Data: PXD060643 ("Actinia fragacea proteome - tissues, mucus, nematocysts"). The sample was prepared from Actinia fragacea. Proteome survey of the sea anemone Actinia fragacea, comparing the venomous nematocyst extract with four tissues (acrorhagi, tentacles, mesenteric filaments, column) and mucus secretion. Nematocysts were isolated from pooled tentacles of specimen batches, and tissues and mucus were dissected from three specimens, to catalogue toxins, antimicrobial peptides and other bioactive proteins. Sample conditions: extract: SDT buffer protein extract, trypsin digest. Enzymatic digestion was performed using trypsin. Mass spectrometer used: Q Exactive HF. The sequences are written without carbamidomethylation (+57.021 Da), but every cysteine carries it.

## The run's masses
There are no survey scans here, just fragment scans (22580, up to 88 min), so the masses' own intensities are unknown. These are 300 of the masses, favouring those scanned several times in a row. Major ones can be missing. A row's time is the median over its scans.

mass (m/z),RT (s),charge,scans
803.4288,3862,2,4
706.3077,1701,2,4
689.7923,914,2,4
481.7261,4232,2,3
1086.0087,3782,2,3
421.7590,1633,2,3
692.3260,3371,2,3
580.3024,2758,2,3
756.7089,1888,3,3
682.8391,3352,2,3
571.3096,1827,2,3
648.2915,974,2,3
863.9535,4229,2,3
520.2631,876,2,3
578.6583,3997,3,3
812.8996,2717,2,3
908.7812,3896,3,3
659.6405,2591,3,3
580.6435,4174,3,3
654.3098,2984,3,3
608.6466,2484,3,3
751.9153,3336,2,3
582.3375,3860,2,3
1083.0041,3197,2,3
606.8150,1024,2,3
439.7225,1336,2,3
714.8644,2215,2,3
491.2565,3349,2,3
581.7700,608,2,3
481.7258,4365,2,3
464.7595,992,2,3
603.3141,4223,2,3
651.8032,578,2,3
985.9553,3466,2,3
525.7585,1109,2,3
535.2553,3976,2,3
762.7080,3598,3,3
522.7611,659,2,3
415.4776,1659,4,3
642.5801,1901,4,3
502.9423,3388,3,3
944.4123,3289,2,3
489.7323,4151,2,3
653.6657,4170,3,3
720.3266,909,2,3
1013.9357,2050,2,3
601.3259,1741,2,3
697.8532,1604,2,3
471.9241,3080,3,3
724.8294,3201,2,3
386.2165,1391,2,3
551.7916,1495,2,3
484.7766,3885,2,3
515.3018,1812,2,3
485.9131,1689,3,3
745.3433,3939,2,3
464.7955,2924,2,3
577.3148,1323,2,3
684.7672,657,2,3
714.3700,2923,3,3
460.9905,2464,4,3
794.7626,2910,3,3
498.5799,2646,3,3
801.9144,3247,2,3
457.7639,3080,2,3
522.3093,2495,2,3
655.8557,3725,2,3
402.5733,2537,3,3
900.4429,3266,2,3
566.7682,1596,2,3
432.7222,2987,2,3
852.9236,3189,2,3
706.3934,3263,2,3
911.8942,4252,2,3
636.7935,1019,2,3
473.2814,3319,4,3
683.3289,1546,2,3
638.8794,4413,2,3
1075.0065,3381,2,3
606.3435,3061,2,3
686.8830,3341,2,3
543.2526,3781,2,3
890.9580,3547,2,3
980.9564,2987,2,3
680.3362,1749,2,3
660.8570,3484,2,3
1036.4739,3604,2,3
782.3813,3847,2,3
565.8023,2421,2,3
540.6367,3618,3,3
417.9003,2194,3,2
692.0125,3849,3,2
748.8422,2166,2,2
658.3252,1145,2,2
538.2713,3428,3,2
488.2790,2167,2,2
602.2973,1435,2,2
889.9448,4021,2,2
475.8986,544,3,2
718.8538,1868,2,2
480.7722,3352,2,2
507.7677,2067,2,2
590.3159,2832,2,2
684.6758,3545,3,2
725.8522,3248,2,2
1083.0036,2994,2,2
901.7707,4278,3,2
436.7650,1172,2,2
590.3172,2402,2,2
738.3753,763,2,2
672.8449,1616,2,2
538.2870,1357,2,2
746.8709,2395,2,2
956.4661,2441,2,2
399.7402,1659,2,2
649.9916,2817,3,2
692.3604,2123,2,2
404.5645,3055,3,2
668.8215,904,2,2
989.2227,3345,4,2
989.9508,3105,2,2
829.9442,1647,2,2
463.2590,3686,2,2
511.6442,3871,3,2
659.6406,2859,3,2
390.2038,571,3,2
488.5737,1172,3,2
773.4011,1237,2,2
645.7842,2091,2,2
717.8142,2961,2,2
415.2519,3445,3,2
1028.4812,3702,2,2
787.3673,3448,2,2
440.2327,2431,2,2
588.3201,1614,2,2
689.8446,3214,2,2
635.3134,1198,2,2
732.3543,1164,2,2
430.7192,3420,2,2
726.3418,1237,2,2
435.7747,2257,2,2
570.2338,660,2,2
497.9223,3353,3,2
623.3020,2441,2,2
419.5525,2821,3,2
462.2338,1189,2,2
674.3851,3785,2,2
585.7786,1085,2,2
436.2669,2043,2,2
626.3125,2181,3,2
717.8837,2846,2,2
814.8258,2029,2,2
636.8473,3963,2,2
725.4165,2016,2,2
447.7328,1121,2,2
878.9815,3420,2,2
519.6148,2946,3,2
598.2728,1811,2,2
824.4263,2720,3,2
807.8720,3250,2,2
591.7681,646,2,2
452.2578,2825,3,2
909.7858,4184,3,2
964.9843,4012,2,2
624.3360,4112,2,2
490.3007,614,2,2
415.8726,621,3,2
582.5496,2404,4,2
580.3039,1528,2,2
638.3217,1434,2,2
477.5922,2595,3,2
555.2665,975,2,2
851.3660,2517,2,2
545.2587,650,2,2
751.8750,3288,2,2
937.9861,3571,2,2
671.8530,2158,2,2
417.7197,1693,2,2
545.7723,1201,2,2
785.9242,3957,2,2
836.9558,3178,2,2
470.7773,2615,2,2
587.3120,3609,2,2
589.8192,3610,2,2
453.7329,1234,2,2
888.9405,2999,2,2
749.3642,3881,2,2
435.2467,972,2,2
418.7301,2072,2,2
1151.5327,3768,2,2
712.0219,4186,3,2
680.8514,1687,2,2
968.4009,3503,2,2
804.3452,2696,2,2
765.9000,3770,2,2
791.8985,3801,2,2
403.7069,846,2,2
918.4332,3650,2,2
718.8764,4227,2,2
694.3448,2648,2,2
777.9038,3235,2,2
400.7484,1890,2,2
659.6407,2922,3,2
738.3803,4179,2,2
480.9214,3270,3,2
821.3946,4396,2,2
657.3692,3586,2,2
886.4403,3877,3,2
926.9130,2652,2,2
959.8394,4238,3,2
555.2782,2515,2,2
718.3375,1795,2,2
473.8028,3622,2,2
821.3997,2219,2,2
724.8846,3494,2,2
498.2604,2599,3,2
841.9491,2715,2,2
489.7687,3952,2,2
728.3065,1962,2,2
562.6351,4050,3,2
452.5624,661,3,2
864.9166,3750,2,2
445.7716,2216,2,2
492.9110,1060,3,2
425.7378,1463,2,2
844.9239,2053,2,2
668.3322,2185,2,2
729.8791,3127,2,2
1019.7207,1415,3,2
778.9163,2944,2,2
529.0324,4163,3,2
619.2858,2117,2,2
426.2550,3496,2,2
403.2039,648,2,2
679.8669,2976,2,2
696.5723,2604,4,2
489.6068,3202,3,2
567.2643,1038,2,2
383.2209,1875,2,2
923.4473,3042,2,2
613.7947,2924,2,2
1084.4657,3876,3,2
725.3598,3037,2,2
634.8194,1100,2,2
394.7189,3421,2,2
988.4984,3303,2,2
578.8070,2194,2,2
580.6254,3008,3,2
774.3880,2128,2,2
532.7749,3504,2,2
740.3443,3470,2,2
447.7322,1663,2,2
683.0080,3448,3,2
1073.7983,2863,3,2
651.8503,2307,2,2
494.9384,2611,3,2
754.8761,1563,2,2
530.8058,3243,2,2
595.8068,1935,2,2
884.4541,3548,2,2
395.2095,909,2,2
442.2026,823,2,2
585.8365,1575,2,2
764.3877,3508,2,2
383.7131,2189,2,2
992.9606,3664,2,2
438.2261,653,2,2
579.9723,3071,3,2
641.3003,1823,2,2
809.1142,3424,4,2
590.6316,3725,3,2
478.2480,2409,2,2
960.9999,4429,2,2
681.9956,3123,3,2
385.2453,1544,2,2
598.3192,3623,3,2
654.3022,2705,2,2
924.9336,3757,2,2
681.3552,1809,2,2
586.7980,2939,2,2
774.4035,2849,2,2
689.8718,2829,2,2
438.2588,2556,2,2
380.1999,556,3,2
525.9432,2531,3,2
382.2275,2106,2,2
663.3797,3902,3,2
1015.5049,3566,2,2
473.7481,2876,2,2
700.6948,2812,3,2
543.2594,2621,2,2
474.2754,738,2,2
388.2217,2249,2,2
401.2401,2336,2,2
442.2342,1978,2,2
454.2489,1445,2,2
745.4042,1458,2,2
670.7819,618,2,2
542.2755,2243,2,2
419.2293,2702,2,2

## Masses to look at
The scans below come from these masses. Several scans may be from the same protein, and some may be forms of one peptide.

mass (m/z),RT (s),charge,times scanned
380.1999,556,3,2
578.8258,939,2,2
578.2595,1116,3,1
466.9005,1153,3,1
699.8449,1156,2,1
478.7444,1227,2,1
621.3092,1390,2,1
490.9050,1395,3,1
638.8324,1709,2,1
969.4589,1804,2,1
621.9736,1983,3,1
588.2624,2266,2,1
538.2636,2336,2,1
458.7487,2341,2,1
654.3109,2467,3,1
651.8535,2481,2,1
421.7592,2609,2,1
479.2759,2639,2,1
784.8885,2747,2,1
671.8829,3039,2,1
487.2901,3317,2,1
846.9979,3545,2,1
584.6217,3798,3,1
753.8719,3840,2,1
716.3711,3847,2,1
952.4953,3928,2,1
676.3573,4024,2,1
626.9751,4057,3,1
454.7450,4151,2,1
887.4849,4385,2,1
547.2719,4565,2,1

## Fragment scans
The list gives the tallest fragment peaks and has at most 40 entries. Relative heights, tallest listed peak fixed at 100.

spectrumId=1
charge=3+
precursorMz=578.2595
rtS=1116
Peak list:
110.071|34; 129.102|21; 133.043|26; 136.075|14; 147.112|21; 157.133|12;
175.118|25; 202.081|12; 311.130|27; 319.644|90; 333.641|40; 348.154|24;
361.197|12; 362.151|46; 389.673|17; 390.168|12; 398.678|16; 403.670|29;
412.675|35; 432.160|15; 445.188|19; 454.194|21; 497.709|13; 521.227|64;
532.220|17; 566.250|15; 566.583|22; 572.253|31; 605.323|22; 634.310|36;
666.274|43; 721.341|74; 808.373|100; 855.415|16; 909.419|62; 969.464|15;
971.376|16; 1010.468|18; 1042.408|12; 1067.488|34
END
What each peak is: [(175.12, "y1 +R"), (361.20, "y2 +W"), (521.23, "y3 +C"), (634.31, "y4 +I"), (721.34, "y5 +S"), (808.37, "y6 +S"), (909.42, "y7 +T"), (1010.47, "y8 +T"), (1067.49, "y9 +G"), (432.16, "b3 +CDR"), (666.27, "b5 +PH"), (333.64, "b5^2"), (362.15, "b6^2 +G"), (412.68, "b7^2 +T"), (403.67, "b7-H2O^2"), (454.19, "b8-H2O^2"), (497.71, "b9-H2O^2"), (133.04, "a1"), (572.25, "precursor-H2O^3"), (110.07, "imm. H")]
What it could be: {"CDRPHGTTSSICWR": "99%"}

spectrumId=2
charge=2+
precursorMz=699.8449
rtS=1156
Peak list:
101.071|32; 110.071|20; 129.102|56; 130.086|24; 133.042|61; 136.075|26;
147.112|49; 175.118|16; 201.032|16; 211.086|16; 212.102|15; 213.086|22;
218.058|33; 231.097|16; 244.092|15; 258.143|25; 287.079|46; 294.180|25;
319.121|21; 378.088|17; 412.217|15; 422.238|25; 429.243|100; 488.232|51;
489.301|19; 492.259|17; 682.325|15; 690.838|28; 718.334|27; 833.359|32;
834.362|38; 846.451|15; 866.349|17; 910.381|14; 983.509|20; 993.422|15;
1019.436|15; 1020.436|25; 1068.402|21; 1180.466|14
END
What each peak is: [(147.11, "y1 +K"), (489.30, "y4 +TLQ"), (846.45, "y7 +EID"), (983.51, "y8 +H"), (492.26, "y8^2"), (244.09, "b2 +EN"), (910.38, "b8"), (129.10, "y1-H2O"), (130.09, "y1-NH3"), (258.14, "y2-NH3"), (993.42, "b9-H2O"), (690.84, "precursor-H2O^2"), (101.07, "imm. Q"), (110.07, "imm. H")]
What it could be: {"ENATHEIDTLQK": "90%"}

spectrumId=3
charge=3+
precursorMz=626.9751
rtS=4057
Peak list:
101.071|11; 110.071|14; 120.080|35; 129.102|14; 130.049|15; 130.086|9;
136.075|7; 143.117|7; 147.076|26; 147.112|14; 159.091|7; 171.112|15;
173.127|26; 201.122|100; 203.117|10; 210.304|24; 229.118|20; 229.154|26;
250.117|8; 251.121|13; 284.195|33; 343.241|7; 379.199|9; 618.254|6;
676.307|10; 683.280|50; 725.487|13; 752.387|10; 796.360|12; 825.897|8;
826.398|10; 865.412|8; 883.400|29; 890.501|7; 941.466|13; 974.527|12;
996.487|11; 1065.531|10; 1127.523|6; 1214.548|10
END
What each peak is: [(147.11, "y1 +K"), (379.20, "y3 +TM"), (683.28, "y6 +GSC"), (796.36, "y7 +L"), (883.40, "y8 +S"), (996.49, "y9 +I"), (1127.52, "y10 +M"), (1214.55, "y11 +S"), (676.31, "y12^2 +H"), (825.90, "y15^2 +SLV"), (229.12, "b2 +DL"), (752.39, "b7"), (129.10, "y1-H2O"), (130.09, "y1-NH3"), (865.41, "b8-H2O"), (1065.53, "b10-H2O"), (201.12, "a2"), (143.12, "LG-CO internal"), (171.11, "LG internal"), (110.07, "imm. H"), (826.40, "y15^2+i")]
What it could be: {"DLSLVHSMISLGSCTMK": "99%"}

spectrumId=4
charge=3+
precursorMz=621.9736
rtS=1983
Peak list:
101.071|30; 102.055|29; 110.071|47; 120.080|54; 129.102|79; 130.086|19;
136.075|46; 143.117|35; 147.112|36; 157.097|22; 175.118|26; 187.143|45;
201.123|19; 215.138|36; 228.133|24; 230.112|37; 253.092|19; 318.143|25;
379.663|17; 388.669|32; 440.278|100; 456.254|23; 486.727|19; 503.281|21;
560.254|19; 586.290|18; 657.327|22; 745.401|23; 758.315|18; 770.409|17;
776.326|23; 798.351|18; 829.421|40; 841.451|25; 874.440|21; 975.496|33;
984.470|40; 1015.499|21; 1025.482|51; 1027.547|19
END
What each peak is: [(147.11, "y1 +K"), (503.28, "y4 +EQV"), (745.40, "y6 +EL"), (874.44, "y7 +E"), (975.50, "y8 +T"), (560.25, "b5"), (776.33, "b7 +ES"), (388.67, "b7^2"), (129.10, "y1-H2O"), (130.09, "y1-NH3"), (758.32, "b7-H2O"), (379.66, "b7-H2O^2"), (486.73, "b9-H2O^2"), (143.12, "a2"), (101.07, "imm. Q"), (102.06, "imm. E"), (110.07, "imm. H")]
What it could be: {"AVHDHESITEELEQVK": "90%"}

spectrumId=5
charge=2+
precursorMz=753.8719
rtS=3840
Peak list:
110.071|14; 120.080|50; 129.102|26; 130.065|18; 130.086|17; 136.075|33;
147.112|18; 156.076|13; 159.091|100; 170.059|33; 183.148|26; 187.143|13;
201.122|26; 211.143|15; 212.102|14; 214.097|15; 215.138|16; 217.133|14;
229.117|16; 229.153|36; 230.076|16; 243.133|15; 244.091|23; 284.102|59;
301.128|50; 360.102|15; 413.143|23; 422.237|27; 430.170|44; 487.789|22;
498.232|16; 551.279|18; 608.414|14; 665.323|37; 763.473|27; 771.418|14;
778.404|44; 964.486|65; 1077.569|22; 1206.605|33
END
What each peak is: [(147.11, "y1 +K"), (422.24, "y4 +GFA"), (551.28, "y5 +E"), (665.32, "y6 +N"), (778.40, "y7 +L"), (964.49, "y8 +W"), (1077.57, "y9 +I"), (1206.61, "y10 +E"), (301.13, "b2 +WN"), (430.17, "b3 +E"), (129.10, "y1-H2O"), (130.09, "y1-NH3"), (201.12, "y2-NH3"), (284.10, "b2-NH3"), (413.14, "b3-NH3"), (215.14, "EI-CO internal"), (243.13, "EI internal"), (244.09, "NE internal"), (120.08, "imm. F"), (159.09, "imm. W")]
What it could be: {"WNEIWLNEGFAK": "99%"}

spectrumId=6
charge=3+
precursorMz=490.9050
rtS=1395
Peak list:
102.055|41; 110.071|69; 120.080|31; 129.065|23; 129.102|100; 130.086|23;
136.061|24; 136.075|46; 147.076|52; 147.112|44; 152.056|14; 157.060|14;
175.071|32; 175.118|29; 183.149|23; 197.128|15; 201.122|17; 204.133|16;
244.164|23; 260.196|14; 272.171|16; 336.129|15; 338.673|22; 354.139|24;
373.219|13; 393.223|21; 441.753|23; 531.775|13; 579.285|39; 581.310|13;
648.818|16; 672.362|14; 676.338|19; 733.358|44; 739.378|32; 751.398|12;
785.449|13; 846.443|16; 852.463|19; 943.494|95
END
What each peak is: [(175.12, "y1 +R"), (393.22, "y3 +AF"), (579.29, "y5 +GE"), (676.34, "y6 +P"), (338.67, "y6^2"), (733.36, "y7 +G"), (846.44, "y8 +L"), (943.49, "y9 +P"), (648.82, "y12^2 +SEH"), (175.07, "b2 +SS"), (531.78, "y10-H2O^2"), (157.06, "b2-H2O"), (147.08, "a2"), (336.13, "SEH-H2O internal"), (354.14, "SEH internal"), (102.06, "imm. E"), (110.07, "imm. H"), (120.08, "imm. F")]
What it could be: {"SSSEHPLGPGEAFR": "99%"}

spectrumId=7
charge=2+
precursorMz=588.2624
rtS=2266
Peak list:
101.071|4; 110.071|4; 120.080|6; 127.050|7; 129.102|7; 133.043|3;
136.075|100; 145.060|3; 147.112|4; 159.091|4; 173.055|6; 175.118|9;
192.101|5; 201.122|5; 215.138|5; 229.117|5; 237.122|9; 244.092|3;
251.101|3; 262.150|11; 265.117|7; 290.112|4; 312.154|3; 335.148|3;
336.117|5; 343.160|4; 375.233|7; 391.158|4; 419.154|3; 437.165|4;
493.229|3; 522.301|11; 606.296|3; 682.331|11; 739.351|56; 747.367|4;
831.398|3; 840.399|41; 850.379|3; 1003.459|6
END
What each peak is: [(175.12, "y1 +R"), (262.15, "y2 +S"), (375.23, "y3 +L"), (522.30, "y4 +F"), (682.33, "y5 +C"), (739.35, "y6 +G"), (840.40, "y7 +T"), (1003.46, "y8 +Y"), (173.06, "b2 +GD"), (336.12, "b3 +Y"), (437.17, "b4 +T"), (493.23, "y8-H2O^2"), (419.15, "b4-H2O"), (145.06, "a2"), (201.12, "LS internal"), (237.12, "YT-CO internal"), (265.12, "YT internal"), (120.08, "imm. F"), (133.04, "imm. C(cam)"), (136.08, "imm. Y")]
What it could be: {"GDYTGCFLSR": "99%"}

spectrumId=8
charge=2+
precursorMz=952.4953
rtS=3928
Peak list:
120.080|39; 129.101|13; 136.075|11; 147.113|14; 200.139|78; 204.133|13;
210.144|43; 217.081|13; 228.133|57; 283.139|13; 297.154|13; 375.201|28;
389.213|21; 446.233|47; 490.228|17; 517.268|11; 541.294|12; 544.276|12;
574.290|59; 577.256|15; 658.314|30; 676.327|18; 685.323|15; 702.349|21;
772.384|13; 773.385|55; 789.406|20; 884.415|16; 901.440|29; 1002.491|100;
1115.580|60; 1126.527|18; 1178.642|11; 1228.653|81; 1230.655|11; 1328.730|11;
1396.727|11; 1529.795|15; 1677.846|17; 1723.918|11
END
What each peak is: [(147.11, "y1 +K"), (204.13, "y2 +G"), (389.21, "y5 +GGA"), (446.23, "y6 +G"), (517.27, "y7 +A"), (574.29, "y8 +G"), (702.35, "y9 +Q"), (773.39, "y10 +A"), (901.44, "y11 +Q"), (1002.49, "y12 +T"), (1115.58, "y13 +L"), (1228.65, "y14 +L"), (1529.80, "y17 +DSV"), (228.13, "b2 +NL"), (375.20, "b3 +F"), (490.23, "b4 +D"), (577.26, "b5 +S"), (676.33, "b6 +V"), (789.41, "b7 +L"), (129.10, "y1-H2O"), (685.32, "y9-NH3"), (884.42, "y11-NH3"), (1396.73, "y16-H2O"), (658.31, "b6-H2O"), (772.38, "b7-NH3"), (200.14, "a2"), (120.08, "imm. F")]
What it could be: {"NLFDSVLLTQAQGAGGGAGK": "99%"}

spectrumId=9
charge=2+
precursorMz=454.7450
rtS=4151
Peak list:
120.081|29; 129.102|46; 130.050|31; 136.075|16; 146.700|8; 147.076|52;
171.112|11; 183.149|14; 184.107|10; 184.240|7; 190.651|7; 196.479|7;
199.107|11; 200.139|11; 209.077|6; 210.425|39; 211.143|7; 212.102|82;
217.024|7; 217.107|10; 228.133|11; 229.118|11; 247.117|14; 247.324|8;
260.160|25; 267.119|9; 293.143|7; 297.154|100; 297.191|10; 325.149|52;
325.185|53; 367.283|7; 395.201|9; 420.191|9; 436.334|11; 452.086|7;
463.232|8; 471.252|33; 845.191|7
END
What each peak is: no ion series assigned
What it could be: no peptide assigned

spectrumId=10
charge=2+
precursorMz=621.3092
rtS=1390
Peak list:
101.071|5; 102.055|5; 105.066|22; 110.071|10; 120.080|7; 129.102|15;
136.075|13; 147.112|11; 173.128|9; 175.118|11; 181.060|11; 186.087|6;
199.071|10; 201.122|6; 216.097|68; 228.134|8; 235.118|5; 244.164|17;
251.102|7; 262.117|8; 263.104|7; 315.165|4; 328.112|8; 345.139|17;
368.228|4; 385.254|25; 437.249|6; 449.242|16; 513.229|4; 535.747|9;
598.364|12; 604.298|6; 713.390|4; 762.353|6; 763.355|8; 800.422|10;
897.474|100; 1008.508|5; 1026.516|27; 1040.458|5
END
What each peak is: [(175.12, "y1 +R"), (385.25, "y3 +PL"), (598.36, "y5 +NV"), (713.39, "y6 +D"), (800.42, "y7 +S"), (897.47, "y8 +P"), (449.24, "y8^2"), (1026.52, "y9 +E"), (216.10, "b2 +SQ"), (345.14, "b3 +E"), (368.23, "y3-NH3"), (1008.51, "y9-H2O"), (199.07, "b2-NH3"), (328.11, "b3-NH3"), (513.23, "PSDNV internal"), (101.07, "imm. Q"), (102.06, "imm. E")]
What it could be: {"SQEPSDNVPLR": "99%"}

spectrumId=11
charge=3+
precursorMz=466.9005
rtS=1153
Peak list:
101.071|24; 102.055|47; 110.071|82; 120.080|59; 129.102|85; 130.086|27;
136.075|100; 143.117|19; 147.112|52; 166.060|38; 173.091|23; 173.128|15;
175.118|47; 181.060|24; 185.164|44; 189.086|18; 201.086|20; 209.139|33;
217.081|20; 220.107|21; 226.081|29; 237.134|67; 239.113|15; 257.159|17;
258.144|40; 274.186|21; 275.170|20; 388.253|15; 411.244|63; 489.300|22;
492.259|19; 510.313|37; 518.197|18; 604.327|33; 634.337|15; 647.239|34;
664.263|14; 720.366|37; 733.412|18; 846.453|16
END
Same neutral mass as scan 2, in a different charge state and at about the same time. Recurring here: that scan's y1, y4, y7 and y8^2.
What each peak is: [(147.11, "y1 +K"), (275.17, "y2 +Q"), (388.25, "y3 +L"), (489.30, "y4 +T"), (604.33, "y5 +D"), (846.45, "y7 +EI"), (492.26, "y8^2 +H"), (129.10, "y1-H2O"), (130.09, "y1-NH3"), (257.16, "y2-H2O"), (258.14, "y2-NH3"), (226.08, "b2-H2O"), (664.26, "b6-H2O"), (102.06, "a1"), (101.07, "imm. Q"), (110.07, "imm. H")]
What it could be: {"ENATHEIDTLQK": "99%"}

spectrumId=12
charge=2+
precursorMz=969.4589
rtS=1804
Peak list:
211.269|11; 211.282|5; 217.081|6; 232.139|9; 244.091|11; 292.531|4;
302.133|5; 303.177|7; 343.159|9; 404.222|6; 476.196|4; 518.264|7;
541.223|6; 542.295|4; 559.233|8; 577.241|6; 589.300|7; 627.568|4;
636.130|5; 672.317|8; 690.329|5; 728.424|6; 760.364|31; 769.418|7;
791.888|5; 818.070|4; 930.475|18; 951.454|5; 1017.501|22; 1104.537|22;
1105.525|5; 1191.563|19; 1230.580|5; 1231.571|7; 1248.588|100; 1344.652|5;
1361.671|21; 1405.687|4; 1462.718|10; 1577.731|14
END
What each peak is: [(232.14, "y2 +GR"), (303.18, "y3 +A"), (404.22, "y4 +T"), (518.26, "y5 +N"), (589.30, "y6 +A"), (760.36, "y8 +GN"), (930.48, "y10 +GI"), (1017.50, "y11 +S"), (1104.54, "y12 +S"), (1191.56, "y13 +S"), (1248.59, "y14 +G"), (1361.67, "y15 +I"), (1462.72, "y16 +T"), (1577.73, "y17 +D"), (476.20, "b5"), (577.24, "b6 +T"), (690.33, "b7 +I"), (1230.58, "y14-H2O"), (1231.57, "y14-NH3"), (1344.65, "y15-NH3"), (244.09, "b3-H2O"), (343.16, "b4-H2O"), (559.23, "b6-H2O"), (672.32, "b7-H2O"), (217.08, "DT internal"), (302.13, "SVD internal")]
What it could be: {"SSSVDTIGSSSGIGNANTAGR": "99%"}

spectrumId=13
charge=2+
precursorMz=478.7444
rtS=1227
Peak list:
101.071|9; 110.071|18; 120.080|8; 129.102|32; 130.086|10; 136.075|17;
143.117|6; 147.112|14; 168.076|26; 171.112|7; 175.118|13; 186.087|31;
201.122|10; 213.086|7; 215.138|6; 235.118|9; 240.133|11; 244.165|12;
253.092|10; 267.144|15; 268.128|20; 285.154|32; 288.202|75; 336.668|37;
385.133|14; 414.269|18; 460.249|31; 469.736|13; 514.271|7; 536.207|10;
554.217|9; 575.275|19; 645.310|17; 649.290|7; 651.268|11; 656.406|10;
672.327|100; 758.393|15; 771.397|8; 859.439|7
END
What each peak is: [(175.12, "y1 +R"), (288.20, "y2 +L"), (460.25, "y4 +GD"), (575.28, "y5 +D"), (672.33, "y6 +P"), (336.67, "y6^2"), (771.40, "y7 +V"), (186.09, "b2 +QG"), (285.15, "b3 +V"), (168.08, "b2-H2O"), (267.14, "b3-H2O"), (268.13, "b3-NH3"), (651.27, "b7-H2O"), (101.07, "a1"), (469.74, "precursor-H2O^2"), (213.09, "PD internal"), (385.13, "PDGD internal")]
What it could be: {"QGVPDGDLR": "99%"}

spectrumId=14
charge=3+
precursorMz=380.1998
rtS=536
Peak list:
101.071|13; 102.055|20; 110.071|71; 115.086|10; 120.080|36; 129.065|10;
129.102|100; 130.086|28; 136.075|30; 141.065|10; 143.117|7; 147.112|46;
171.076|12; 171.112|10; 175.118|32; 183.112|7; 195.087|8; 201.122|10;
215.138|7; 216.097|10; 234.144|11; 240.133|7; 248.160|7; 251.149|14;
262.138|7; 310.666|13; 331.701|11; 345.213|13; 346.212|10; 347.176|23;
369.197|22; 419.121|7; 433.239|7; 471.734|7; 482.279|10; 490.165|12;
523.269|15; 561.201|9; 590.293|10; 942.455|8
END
What each peak is: [(147.11, "y1 +K"), (234.14, "y2 +S"), (942.46, "y8"), (471.73, "y8^2"), (347.18, "y9^3 +P"), (129.10, "y1-H2O"), (130.09, "y1-NH3"), (102.06, "imm. E"), (110.07, "imm. H")]
What it could be: {"VPNENTHLSK": "65%", "something else": "35%"}

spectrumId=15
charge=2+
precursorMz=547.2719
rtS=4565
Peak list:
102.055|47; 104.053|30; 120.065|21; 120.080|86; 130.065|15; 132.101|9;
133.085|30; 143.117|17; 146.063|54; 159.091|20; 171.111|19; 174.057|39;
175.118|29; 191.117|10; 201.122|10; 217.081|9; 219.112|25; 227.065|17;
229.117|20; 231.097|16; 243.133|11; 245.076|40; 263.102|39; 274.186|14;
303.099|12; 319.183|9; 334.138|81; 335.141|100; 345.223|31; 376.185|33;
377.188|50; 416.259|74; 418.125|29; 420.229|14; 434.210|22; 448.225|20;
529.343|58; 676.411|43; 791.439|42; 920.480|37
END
What each peak is: [(175.12, "y1 +R"), (274.19, "y2 +V"), (345.22, "y3 +A"), (416.26, "y4 +A"), (529.34, "y5 +L"), (676.41, "y6 +F"), (791.44, "y7 +D"), (920.48, "y8 +E"), (174.06, "b1 +(ac)-M"), (303.10, "b2 +E"), (418.13, "b3 +D"), (146.06, "a1"), (143.12, "AV-CO internal"), (171.11, "AV internal"), (217.08, "ED-CO internal"), (227.07, "ED-H2O internal"), (245.08, "ED internal"), (263.10, "DF internal"), (376.19, "DFL internal"), (102.06, "imm. E"), (104.05, "imm. M"), (120.08, "imm. F")]
What it could be: {"(ac)-MEDFLAAVR": "99%"}

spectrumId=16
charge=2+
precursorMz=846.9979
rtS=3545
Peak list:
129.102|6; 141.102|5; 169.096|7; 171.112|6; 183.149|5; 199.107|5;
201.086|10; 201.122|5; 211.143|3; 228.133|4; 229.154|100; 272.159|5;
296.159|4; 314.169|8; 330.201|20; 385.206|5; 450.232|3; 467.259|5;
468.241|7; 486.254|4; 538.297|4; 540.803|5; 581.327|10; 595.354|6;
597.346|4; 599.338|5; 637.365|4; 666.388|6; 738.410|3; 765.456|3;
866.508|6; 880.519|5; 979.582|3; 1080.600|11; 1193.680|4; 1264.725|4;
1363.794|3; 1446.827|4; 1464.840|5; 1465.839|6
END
What each peak is: no ion series assigned
What it could be: no reliable match

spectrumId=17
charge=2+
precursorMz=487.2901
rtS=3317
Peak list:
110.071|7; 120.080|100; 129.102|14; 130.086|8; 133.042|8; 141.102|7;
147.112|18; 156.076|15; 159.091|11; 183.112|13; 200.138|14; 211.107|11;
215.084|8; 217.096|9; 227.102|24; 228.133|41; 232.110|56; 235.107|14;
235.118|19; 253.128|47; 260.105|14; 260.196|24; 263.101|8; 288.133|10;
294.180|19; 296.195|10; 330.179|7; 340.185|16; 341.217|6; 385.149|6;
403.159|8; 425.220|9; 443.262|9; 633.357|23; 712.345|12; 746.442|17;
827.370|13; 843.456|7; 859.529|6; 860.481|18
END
What each peak is: [(147.11, "y1 +K"), (260.20, "y2 +I"), (633.36, "y5 +FPE"), (746.44, "y6 +L"), (860.48, "y7 +N"), (228.13, "b2 +IN"), (341.22, "b3 +L"), (129.10, "y1-H2O"), (130.09, "y1-NH3"), (843.46, "y7-NH3"), (211.11, "b2-NH3"), (200.14, "a2"), (227.10, "PE internal"), (340.19, "PEI internal"), (120.08, "imm. F")]
What it could be: {"INLFPEIK": "99%"}

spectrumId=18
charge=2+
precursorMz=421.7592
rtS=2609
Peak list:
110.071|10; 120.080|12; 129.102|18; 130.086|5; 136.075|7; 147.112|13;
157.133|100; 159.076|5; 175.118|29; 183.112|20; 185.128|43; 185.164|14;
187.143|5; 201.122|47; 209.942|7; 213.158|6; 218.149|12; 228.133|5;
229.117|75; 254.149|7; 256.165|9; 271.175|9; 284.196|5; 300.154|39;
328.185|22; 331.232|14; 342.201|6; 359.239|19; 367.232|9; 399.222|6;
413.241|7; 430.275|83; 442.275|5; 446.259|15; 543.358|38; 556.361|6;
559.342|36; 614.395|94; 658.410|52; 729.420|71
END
What each peak is: [(175.12, "y1 +R"), (359.24, "y3 +AL"), (430.28, "y4 +A"), (543.36, "y5 +L"), (614.40, "y6 +A"), (729.42, "y7 +D"), (229.12, "b2 +LD"), (300.15, "b3 +A"), (413.24, "b4 +L"), (271.18, "y2-NH3"), (201.12, "a2"), (157.13, "AL-CO internal"), (185.13, "AL internal"), (256.17, "ALA internal")]
What it could be: {"LDALAALR": "99%"}

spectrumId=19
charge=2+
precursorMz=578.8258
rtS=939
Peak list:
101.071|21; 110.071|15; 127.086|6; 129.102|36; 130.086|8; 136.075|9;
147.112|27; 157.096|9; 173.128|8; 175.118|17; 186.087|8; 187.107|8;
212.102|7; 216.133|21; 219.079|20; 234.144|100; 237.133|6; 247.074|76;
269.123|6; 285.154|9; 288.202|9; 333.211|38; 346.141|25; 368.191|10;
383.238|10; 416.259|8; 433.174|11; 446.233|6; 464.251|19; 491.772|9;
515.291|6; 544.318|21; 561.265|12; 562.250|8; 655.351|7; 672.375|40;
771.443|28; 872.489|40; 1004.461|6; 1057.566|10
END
What each peak is: [(175.12, "y1 +R"), (288.20, "y2 +I"), (416.26, "y3 +Q"), (544.32, "y4 +Q"), (672.38, "y5 +Q"), (771.44, "y6 +V"), (872.49, "y7 +T"), (1057.57, "y9 +GQ"), (157.10, "b2 +VG"), (285.15, "b3 +Q"), (655.35, "y5-NH3"), (491.77, "y8-H2O^2"), (368.19, "b4-H2O"), (129.10, "a2"), (101.07, "imm. Q")]
What it could be: {"VGQTVQQQIR": "99%"}

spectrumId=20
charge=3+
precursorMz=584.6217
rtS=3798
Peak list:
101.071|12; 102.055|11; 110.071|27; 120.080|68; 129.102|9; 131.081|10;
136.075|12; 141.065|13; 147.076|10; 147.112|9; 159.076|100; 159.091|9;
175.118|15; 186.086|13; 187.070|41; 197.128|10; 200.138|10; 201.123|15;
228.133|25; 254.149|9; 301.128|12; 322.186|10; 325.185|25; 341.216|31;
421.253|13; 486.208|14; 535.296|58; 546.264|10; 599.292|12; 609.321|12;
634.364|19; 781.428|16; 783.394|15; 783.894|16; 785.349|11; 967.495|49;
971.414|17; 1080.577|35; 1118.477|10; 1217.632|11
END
What each peak is: [(175.12, "y1 +R"), (322.19, "y2 +F"), (421.25, "y3 +V"), (535.30, "y4 +N"), (634.36, "y5 +V"), (781.43, "y6 +F"), (967.50, "y8 +GE"), (1080.58, "y9 +L"), (1217.63, "y10 +H"), (609.32, "y10^2"), (783.39, "y13^2 +GQY"), (187.07, "b2 +DA"), (785.35, "b7"), (971.41, "b9 +GE"), (486.21, "b9^2"), (1118.48, "b10 +F"), (159.08, "a2"), (186.09, "GQ internal"), (301.13, "YH internal"), (101.07, "imm. Q"), (102.06, "imm. E"), (110.07, "imm. H"), (120.08, "imm. F"), (136.08, "imm. Y"), (783.89, "y13^2+i")]
What it could be: {"DAGQYHLGEFVNVFR": "99%"}

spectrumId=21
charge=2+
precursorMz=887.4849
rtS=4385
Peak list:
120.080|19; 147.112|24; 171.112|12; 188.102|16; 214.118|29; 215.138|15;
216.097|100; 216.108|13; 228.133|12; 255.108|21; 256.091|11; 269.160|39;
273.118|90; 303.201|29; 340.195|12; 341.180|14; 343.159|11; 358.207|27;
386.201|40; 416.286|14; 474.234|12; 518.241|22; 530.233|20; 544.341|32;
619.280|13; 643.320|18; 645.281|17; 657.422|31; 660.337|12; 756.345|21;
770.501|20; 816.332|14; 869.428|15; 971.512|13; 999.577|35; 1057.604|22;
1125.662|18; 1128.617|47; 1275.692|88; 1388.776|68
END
What each peak is: [(147.11, "y1 +K"), (303.20, "y3 +GV"), (416.29, "y4 +I"), (544.34, "y5 +Q"), (657.42, "y6 +I"), (770.50, "y7 +I"), (999.58, "y9 +ND"), (1128.62, "y10 +E"), (1275.69, "y11 +F"), (1388.78, "y12 +L"), (216.10, "b2 +NT"), (273.12, "b3 +G"), (386.20, "b4 +I"), (255.11, "b3-H2O"), (256.09, "b3-NH3"), (188.10, "a2"), (358.21, "a4"), (171.11, "GI internal"), (343.16, "NDI internal"), (120.08, "imm. F")]
What it could be: {"NTGILFENDIIQIGVK": "90%"}

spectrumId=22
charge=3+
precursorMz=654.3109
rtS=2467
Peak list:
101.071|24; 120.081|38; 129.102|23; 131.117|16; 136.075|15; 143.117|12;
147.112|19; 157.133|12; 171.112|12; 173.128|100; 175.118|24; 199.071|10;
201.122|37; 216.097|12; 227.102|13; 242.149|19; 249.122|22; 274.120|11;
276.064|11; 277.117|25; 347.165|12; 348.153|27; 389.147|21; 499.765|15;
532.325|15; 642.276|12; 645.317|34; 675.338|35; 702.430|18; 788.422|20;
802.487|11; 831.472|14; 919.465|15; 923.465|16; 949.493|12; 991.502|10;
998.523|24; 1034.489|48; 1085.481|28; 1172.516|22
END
What each peak is: [(147.11, "y1 +K"), (1085.48, "y9"), (1172.52, "y10 +S"), (201.12, "b2 +TV"), (129.10, "y1-H2O"), (642.28, "y11-NH3^2"), (173.13, "a2"), (348.15, "FEA internal"), (101.07, "imm. Q"), (120.08, "imm. F")]
What it could be: {"TVFEALQSPACHENMVK": "90%"}

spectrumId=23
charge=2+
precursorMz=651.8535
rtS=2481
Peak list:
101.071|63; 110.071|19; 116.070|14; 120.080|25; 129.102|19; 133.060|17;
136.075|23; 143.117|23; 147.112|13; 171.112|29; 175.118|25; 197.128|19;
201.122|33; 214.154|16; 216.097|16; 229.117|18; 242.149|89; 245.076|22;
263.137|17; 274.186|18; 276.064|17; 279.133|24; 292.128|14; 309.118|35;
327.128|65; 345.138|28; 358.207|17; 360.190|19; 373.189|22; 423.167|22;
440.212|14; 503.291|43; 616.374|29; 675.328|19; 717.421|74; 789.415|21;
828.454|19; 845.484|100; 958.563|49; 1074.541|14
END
What each peak is: [(175.12, "y1 +R"), (503.29, "y4 +TNL"), (616.37, "y5 +L"), (717.42, "y6 +T"), (845.48, "y7 +Q"), (958.56, "y8 +I"), (345.14, "b3 +ESQ"), (828.45, "y7-NH3"), (327.13, "b3-H2O"), (440.21, "b4-H2O"), (101.07, "imm. Q")]
What it could be: {"ESQIQTLTNLR": "99%"}

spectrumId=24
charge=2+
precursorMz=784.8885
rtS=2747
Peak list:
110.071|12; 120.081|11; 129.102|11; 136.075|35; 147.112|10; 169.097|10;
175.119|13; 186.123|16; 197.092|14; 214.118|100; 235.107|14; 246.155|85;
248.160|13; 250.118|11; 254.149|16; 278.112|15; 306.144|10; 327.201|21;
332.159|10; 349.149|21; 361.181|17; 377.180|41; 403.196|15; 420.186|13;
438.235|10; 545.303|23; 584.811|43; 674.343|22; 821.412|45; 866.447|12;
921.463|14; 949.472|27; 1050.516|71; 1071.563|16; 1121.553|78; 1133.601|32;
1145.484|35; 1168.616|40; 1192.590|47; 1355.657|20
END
What each peak is: [(175.12, "y1 +R"), (246.16, "y2 +A"), (361.18, "y3 +D"), (545.30, "y5 +AI"), (674.34, "y6 +E"), (821.41, "y7 +F"), (949.47, "y8 +Q"), (1050.52, "y9 +T"), (1121.55, "y10 +A"), (1192.59, "y11 +A"), (1355.66, "y12 +Y"), (214.12, "b2 +VN"), (377.18, "b3 +Y"), (197.09, "b2-NH3"), (186.12, "a2"), (235.11, "YA internal"), (250.12, "NY-CO internal"), (278.11, "NY internal"), (306.14, "YAA internal"), (349.15, "NYA internal"), (420.19, "NYAA internal"), (120.08, "imm. F"), (136.08, "imm. Y")]
What it could be: {"VNYAATQFEAIDAR": "99%"}

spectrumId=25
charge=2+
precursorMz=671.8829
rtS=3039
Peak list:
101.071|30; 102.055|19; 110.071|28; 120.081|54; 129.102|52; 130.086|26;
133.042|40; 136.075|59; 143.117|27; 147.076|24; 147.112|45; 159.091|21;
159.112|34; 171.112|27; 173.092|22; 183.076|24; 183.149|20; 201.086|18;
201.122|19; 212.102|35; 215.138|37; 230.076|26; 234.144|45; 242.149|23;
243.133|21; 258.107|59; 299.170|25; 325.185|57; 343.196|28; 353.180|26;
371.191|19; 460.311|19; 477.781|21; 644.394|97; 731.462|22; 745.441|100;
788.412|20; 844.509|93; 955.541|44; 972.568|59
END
What each peak is: [(147.11, "y1 +K"), (460.31, "y4 +SLL"), (644.39, "y6 +PS"), (745.44, "y7 +T"), (844.51, "y8 +V"), (972.57, "y9 +Q"), (201.09, "b2 +EA"), (258.11, "b3 +G"), (371.19, "b4 +L"), (129.10, "y1-H2O"), (130.09, "y1-NH3"), (955.54, "y9-NH3"), (477.78, "y9-H2O^2"), (183.08, "b2-H2O"), (353.18, "b4-H2O"), (102.06, "a1"), (173.09, "a2"), (343.20, "a4"), (143.12, "GL-CO internal"), (171.11, "GL internal"), (201.12, "VT internal"), (242.15, "LQ internal"), (299.17, "GLQ internal"), (101.07, "imm. Q")]
What it could be: {"EAGLQVTPSSLLK": "99%"}

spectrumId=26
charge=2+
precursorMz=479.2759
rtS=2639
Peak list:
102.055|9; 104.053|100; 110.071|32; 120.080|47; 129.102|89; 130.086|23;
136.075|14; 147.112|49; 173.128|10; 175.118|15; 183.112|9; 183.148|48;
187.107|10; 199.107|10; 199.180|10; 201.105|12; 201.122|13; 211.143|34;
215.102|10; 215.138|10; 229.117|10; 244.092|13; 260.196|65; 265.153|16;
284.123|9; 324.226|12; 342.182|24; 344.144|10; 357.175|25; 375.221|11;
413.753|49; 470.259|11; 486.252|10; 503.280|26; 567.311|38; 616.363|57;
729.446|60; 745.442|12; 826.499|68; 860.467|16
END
What each peak is: [(147.11, "y1 +K"), (260.20, "y2 +L"), (375.22, "y3 +D"), (503.28, "y4 +Q"), (616.36, "y5 +I"), (729.45, "y6 +L"), (826.50, "y7 +P"), (413.75, "y7^2"), (342.18, "b3 +MPL"), (129.10, "y1-H2O"), (130.09, "y1-NH3"), (486.25, "y4-NH3"), (201.11, "a2"), (183.15, "PL-CO internal"), (201.12, "DL-CO internal"), (211.14, "PL internal"), (229.12, "DL internal"), (244.09, "QD internal"), (324.23, "PLI internal"), (357.18, "IQD internal"), (470.26, "LIQD internal"), (567.31, "PLIQD internal"), (104.05, "imm. M")]
What it could be: {"MPLIQDLK": "99%"}

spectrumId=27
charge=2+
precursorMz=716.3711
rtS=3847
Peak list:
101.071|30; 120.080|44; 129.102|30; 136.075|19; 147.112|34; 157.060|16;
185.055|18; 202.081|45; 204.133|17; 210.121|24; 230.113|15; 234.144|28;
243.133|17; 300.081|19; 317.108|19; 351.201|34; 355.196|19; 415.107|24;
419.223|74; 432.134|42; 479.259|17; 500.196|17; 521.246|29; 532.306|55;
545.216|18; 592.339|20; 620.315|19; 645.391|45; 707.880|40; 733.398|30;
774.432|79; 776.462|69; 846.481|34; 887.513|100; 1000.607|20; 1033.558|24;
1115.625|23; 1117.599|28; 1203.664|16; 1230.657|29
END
What each peak is: [(147.11, "y1 +K"), (234.14, "y2 +S"), (419.22, "y4 +GQ"), (532.31, "y5 +L"), (645.39, "y6 +I"), (774.43, "y7 +E"), (887.51, "y8 +L"), (1000.61, "y9 +L"), (1115.63, "y10 +D"), (1230.66, "y11 +D"), (202.08, "b2 +SN"), (317.11, "b3 +D"), (432.13, "b4 +D"), (545.22, "b5 +L"), (129.10, "y1-H2O"), (185.06, "b2-NH3"), (300.08, "b3-NH3"), (415.11, "b4-NH3"), (243.13, "LE internal"), (101.07, "imm. Q")]
What it could be: {"SNDDLLEILGQSK": "99%"}

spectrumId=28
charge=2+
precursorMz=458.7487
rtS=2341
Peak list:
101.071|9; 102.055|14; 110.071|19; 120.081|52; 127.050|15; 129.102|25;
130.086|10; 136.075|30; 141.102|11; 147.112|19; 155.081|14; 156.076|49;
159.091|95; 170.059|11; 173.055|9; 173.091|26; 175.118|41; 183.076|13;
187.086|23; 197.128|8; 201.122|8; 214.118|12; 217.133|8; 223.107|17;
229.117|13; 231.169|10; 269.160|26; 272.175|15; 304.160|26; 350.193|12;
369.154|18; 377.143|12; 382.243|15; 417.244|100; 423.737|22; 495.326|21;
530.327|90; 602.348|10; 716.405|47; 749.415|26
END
What each peak is: [(175.12, "y1 +R"), (304.16, "y2 +E"), (417.24, "y3 +I"), (530.33, "y4 +I"), (716.41, "y5 +W"), (350.19, "y5-NH3^2"), (183.08, "b2-H2O"), (369.15, "b3-H2O"), (102.06, "a1"), (173.09, "a2"), (159.09, "imm. W")]
What it could be: {"EAWIIER": "99%"}

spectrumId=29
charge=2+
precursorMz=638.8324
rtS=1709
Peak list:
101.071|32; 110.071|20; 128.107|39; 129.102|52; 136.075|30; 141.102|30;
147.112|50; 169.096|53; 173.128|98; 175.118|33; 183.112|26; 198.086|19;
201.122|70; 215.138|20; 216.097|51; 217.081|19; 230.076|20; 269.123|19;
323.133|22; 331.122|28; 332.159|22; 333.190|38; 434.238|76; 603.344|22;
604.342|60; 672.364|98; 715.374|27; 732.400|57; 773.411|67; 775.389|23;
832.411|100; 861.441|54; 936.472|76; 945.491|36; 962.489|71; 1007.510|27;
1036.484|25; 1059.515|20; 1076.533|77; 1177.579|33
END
What each peak is: [(147.11, "y1 +K"), (333.19, "y2 +W"), (434.24, "y3 +T"), (604.34, "y5 +GI"), (732.40, "y6 +Q"), (861.44, "y7 +E"), (962.49, "y8 +T"), (1076.53, "y9 +N"), (1177.58, "y10 +T"), (201.12, "b2 +VT"), (129.10, "y1-H2O"), (715.37, "y6-NH3"), (1059.52, "y9-NH3"), (183.11, "b2-H2O"), (173.13, "a2"), (198.09, "TN-H2O internal"), (215.14, "IT internal"), (216.10, "TN internal"), (101.07, "imm. Q")]
What it could be: {"VTNTEQGITWK": "99%"}

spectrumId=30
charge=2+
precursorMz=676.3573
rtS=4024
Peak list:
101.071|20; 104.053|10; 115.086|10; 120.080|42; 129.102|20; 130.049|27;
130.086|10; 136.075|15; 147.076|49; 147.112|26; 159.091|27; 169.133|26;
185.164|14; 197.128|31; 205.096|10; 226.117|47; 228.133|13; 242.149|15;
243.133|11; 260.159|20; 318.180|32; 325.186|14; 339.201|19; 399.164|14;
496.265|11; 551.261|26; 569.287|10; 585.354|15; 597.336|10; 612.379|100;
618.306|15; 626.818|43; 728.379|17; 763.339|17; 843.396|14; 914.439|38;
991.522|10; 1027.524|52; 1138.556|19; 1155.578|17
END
What each peak is: [(147.11, "y1 +K"), (597.34, "y5"), (728.38, "y6 +M"), (843.40, "y7 +D"), (914.44, "y8 +A"), (1027.52, "y9 +L"), (1155.58, "y10 +Q"), (626.82, "y11^2 +P"), (197.13, "b2 +VP"), (325.19, "b3 +Q"), (129.10, "y1-H2O"), (130.09, "y1-NH3"), (1138.56, "y10-NH3"), (569.29, "y10-H2O^2"), (618.31, "y11-NH3^2"), (169.13, "a2"), (205.10, "GF internal"), (226.12, "PQ internal"), (242.15, "QL internal"), (339.20, "PQL internal"), (101.07, "imm. Q"), (104.05, "imm. M"), (120.08, "imm. F")]
What it could be: {"VPQLADMGFFVK": "99%"}

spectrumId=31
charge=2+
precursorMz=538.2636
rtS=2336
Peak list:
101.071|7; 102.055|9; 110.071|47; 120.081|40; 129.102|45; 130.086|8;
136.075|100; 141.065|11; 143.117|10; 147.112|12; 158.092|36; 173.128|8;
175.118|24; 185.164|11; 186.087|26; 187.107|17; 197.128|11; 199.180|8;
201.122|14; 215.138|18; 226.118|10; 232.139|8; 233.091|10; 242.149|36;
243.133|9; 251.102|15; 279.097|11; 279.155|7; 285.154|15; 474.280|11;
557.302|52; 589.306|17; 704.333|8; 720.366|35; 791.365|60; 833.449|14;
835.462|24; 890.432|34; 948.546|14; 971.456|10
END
What each peak is: [(175.12, "y1 +R"), (474.28, "y3 +LW"), (589.31, "y4 +D"), (704.33, "y5 +D"), (791.37, "y6 +S"), (890.43, "y7 +V"), (186.09, "b2 +NA"), (285.15, "b3 +V"), (158.09, "a2")]
What it could be: {"NAVSDDLWR": "99%"}

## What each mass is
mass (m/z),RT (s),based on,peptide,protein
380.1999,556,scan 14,VPNENTHLSK (uncertain),"Dynein heavy chain 2, axonemal-like (A0A6P8IJY6), if the peptide is right"
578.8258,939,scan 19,VGQTVQQQIR,Dynein axonemal heavy chain 7 (A0A6P8H0V9)
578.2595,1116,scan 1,CDRPHGTTSSICWR,lysozyme (A0A6P8HMR8)
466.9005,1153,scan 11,ENATHEIDTLQK,Major antigen-like (A0A6P8ILJ0)
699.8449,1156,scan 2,ENATHEIDTLQK,Major antigen-like (A0A6P8ILJ0)
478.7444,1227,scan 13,QGVPDGDLR,lysozyme (A0A6P8HMR8)
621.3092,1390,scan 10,SQEPSDNVPLR,Aminopeptidase (A0A6P8IQB2)
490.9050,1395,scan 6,SSSEHPLGPGEAFR,Zinc finger RNA-binding protein-like (A0A6P8HAJ9)
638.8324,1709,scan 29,VTNTEQGITWK,Uncharacterized protein LOC116299739 (A0A6P8IAS4)
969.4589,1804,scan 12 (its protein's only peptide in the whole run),SSSVDTIGSSSGIGNANTAGR,Myocyte-specific enhancer factor 2C-like (A0A6P8HH47) (rests on one peptide)
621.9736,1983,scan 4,AVHDHESITEELEQVK,Major antigen-like (A0A6P8ILJ0)
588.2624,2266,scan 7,GDYTGCFLSR,Uncharacterized protein LOC116288555 isoform X2 (A0A6P8HF24)
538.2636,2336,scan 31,NAVSDDLWR,Aminopeptidase (A0A6P8IQB2)
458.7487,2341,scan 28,EAWIIER,Aminopeptidase (A0A6P8IQB2)
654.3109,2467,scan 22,TVFEALQSPACHENMVK,AP-2 complex subunit alpha (A0A6P8IMR0)
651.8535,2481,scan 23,ESQIQTLTNLR,Major antigen-like (A0A6P8ILJ0)
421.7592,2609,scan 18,LDALAALR,Zinc finger RNA-binding protein-like (A0A6P8HAJ9)
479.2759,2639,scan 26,MPLIQDLK,"Dynein heavy chain 2, axonemal-like (A0A6P8IJY6)"
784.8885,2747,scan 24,VNYAATQFEAIDAR,Aminopeptidase (A0A6P8IQB2)
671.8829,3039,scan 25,EAGLQVTPSSLLK,"Dynein heavy chain 2, axonemal-like (A0A6P8IJY6)"
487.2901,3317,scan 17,INLFPEIK,AP-2 complex subunit alpha (A0A6P8IMR0)
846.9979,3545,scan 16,unlabelled,-
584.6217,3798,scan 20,DAGQYHLGEFVNVFR,DNA damage-binding protein 1-like (A0A6P8HA27)
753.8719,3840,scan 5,WNEIWLNEGFAK,Aminopeptidase (A0A6P8IQB2)
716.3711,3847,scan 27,SNDDLLEILGQSK,"Dynein heavy chain 2, axonemal-like (A0A6P8IJY6)"
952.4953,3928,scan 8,NLFDSVLLTQAQGAGGGAGK,Dynein axonemal heavy chain 7 (A0A6P8H0V9)
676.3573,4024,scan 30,VPQLADMGFFVK,Uncharacterized protein LOC116299739 (A0A6P8IAS4)
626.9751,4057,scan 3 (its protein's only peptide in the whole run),DLSLVHSMISLGSCTMK,Glycine cleavage system P protein (A0A6P8I0T1) (rests on one peptide)
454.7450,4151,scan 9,unlabelled,-
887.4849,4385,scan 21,NTGILFENDIIQIGVK,AP-2 complex subunit alpha (A0A6P8IMR0)
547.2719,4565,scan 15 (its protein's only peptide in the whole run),(ac)-MEDFLAAVR,COP9 signalosome complex subunit 3 (A0A6P8J207) (rests on one peptide)

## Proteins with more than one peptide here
- Scans 1 and 13: 2 peptides of lysozyme (LOC116290951, A0A6P8HMR8, Actinia tenebrosa). These scans cover residues 45-53 and 92-105 of its 162 residues.
- Scans 2, 4, 11 and 23: 3 peptides of Major antigen-like (LOC116302482, A0A6P8ILJ0, Actinia tenebrosa). These scans cover residues 522-532, 715-726 and 1659-1674 of its 3603 residues.
- Scans 5, 10, 24, 28 and 31: 5 peptides of Aminopeptidase (LOC116303662, A0A6P8IQB2, Actinia tenebrosa). These scans cover residues 5-15, 224-237, 418-429, 520-528 and 843-849 of its 978 residues.
- Scans 6 and 18: 2 peptides of Zinc finger RNA-binding protein-like (LOC116290562, A0A6P8HAJ9, Actinia tenebrosa). These scans cover residues 859-866 and 915-928 of its 1055 residues.
- Scans 8 and 19: 2 peptides of Dynein axonemal heavy chain 7 (LOC116286870, A0A6P8H0V9, Actinia tenebrosa). These scans cover residues 772-781 and 3661-3680 of its 3961 residues.
- Scans 17, 21 and 22: 3 peptides of AP-2 complex subunit alpha (LOC116302853, A0A6P8IMR0, Actinia tenebrosa). These scans cover residues 481-497, 548-555 and 715-730 of its 941 residues.
- Scans 25, 26 and 27: 3 peptides of Dynein heavy chain 2, axonemal-like (LOC116301988, A0A6P8IJY6, Actinia tenebrosa). These scans cover residues 1372-1379, 1610-1622 and 2125-2137 of its 3653 residues. Scan 14 may belong here too.
- Scans 29 and 30: 2 peptides of Uncharacterized protein LOC116299739 (LOC116299739, A0A6P8IAS4, Actinia tenebrosa). These scans cover residues 149-160 and 194-204 of its 220 residues.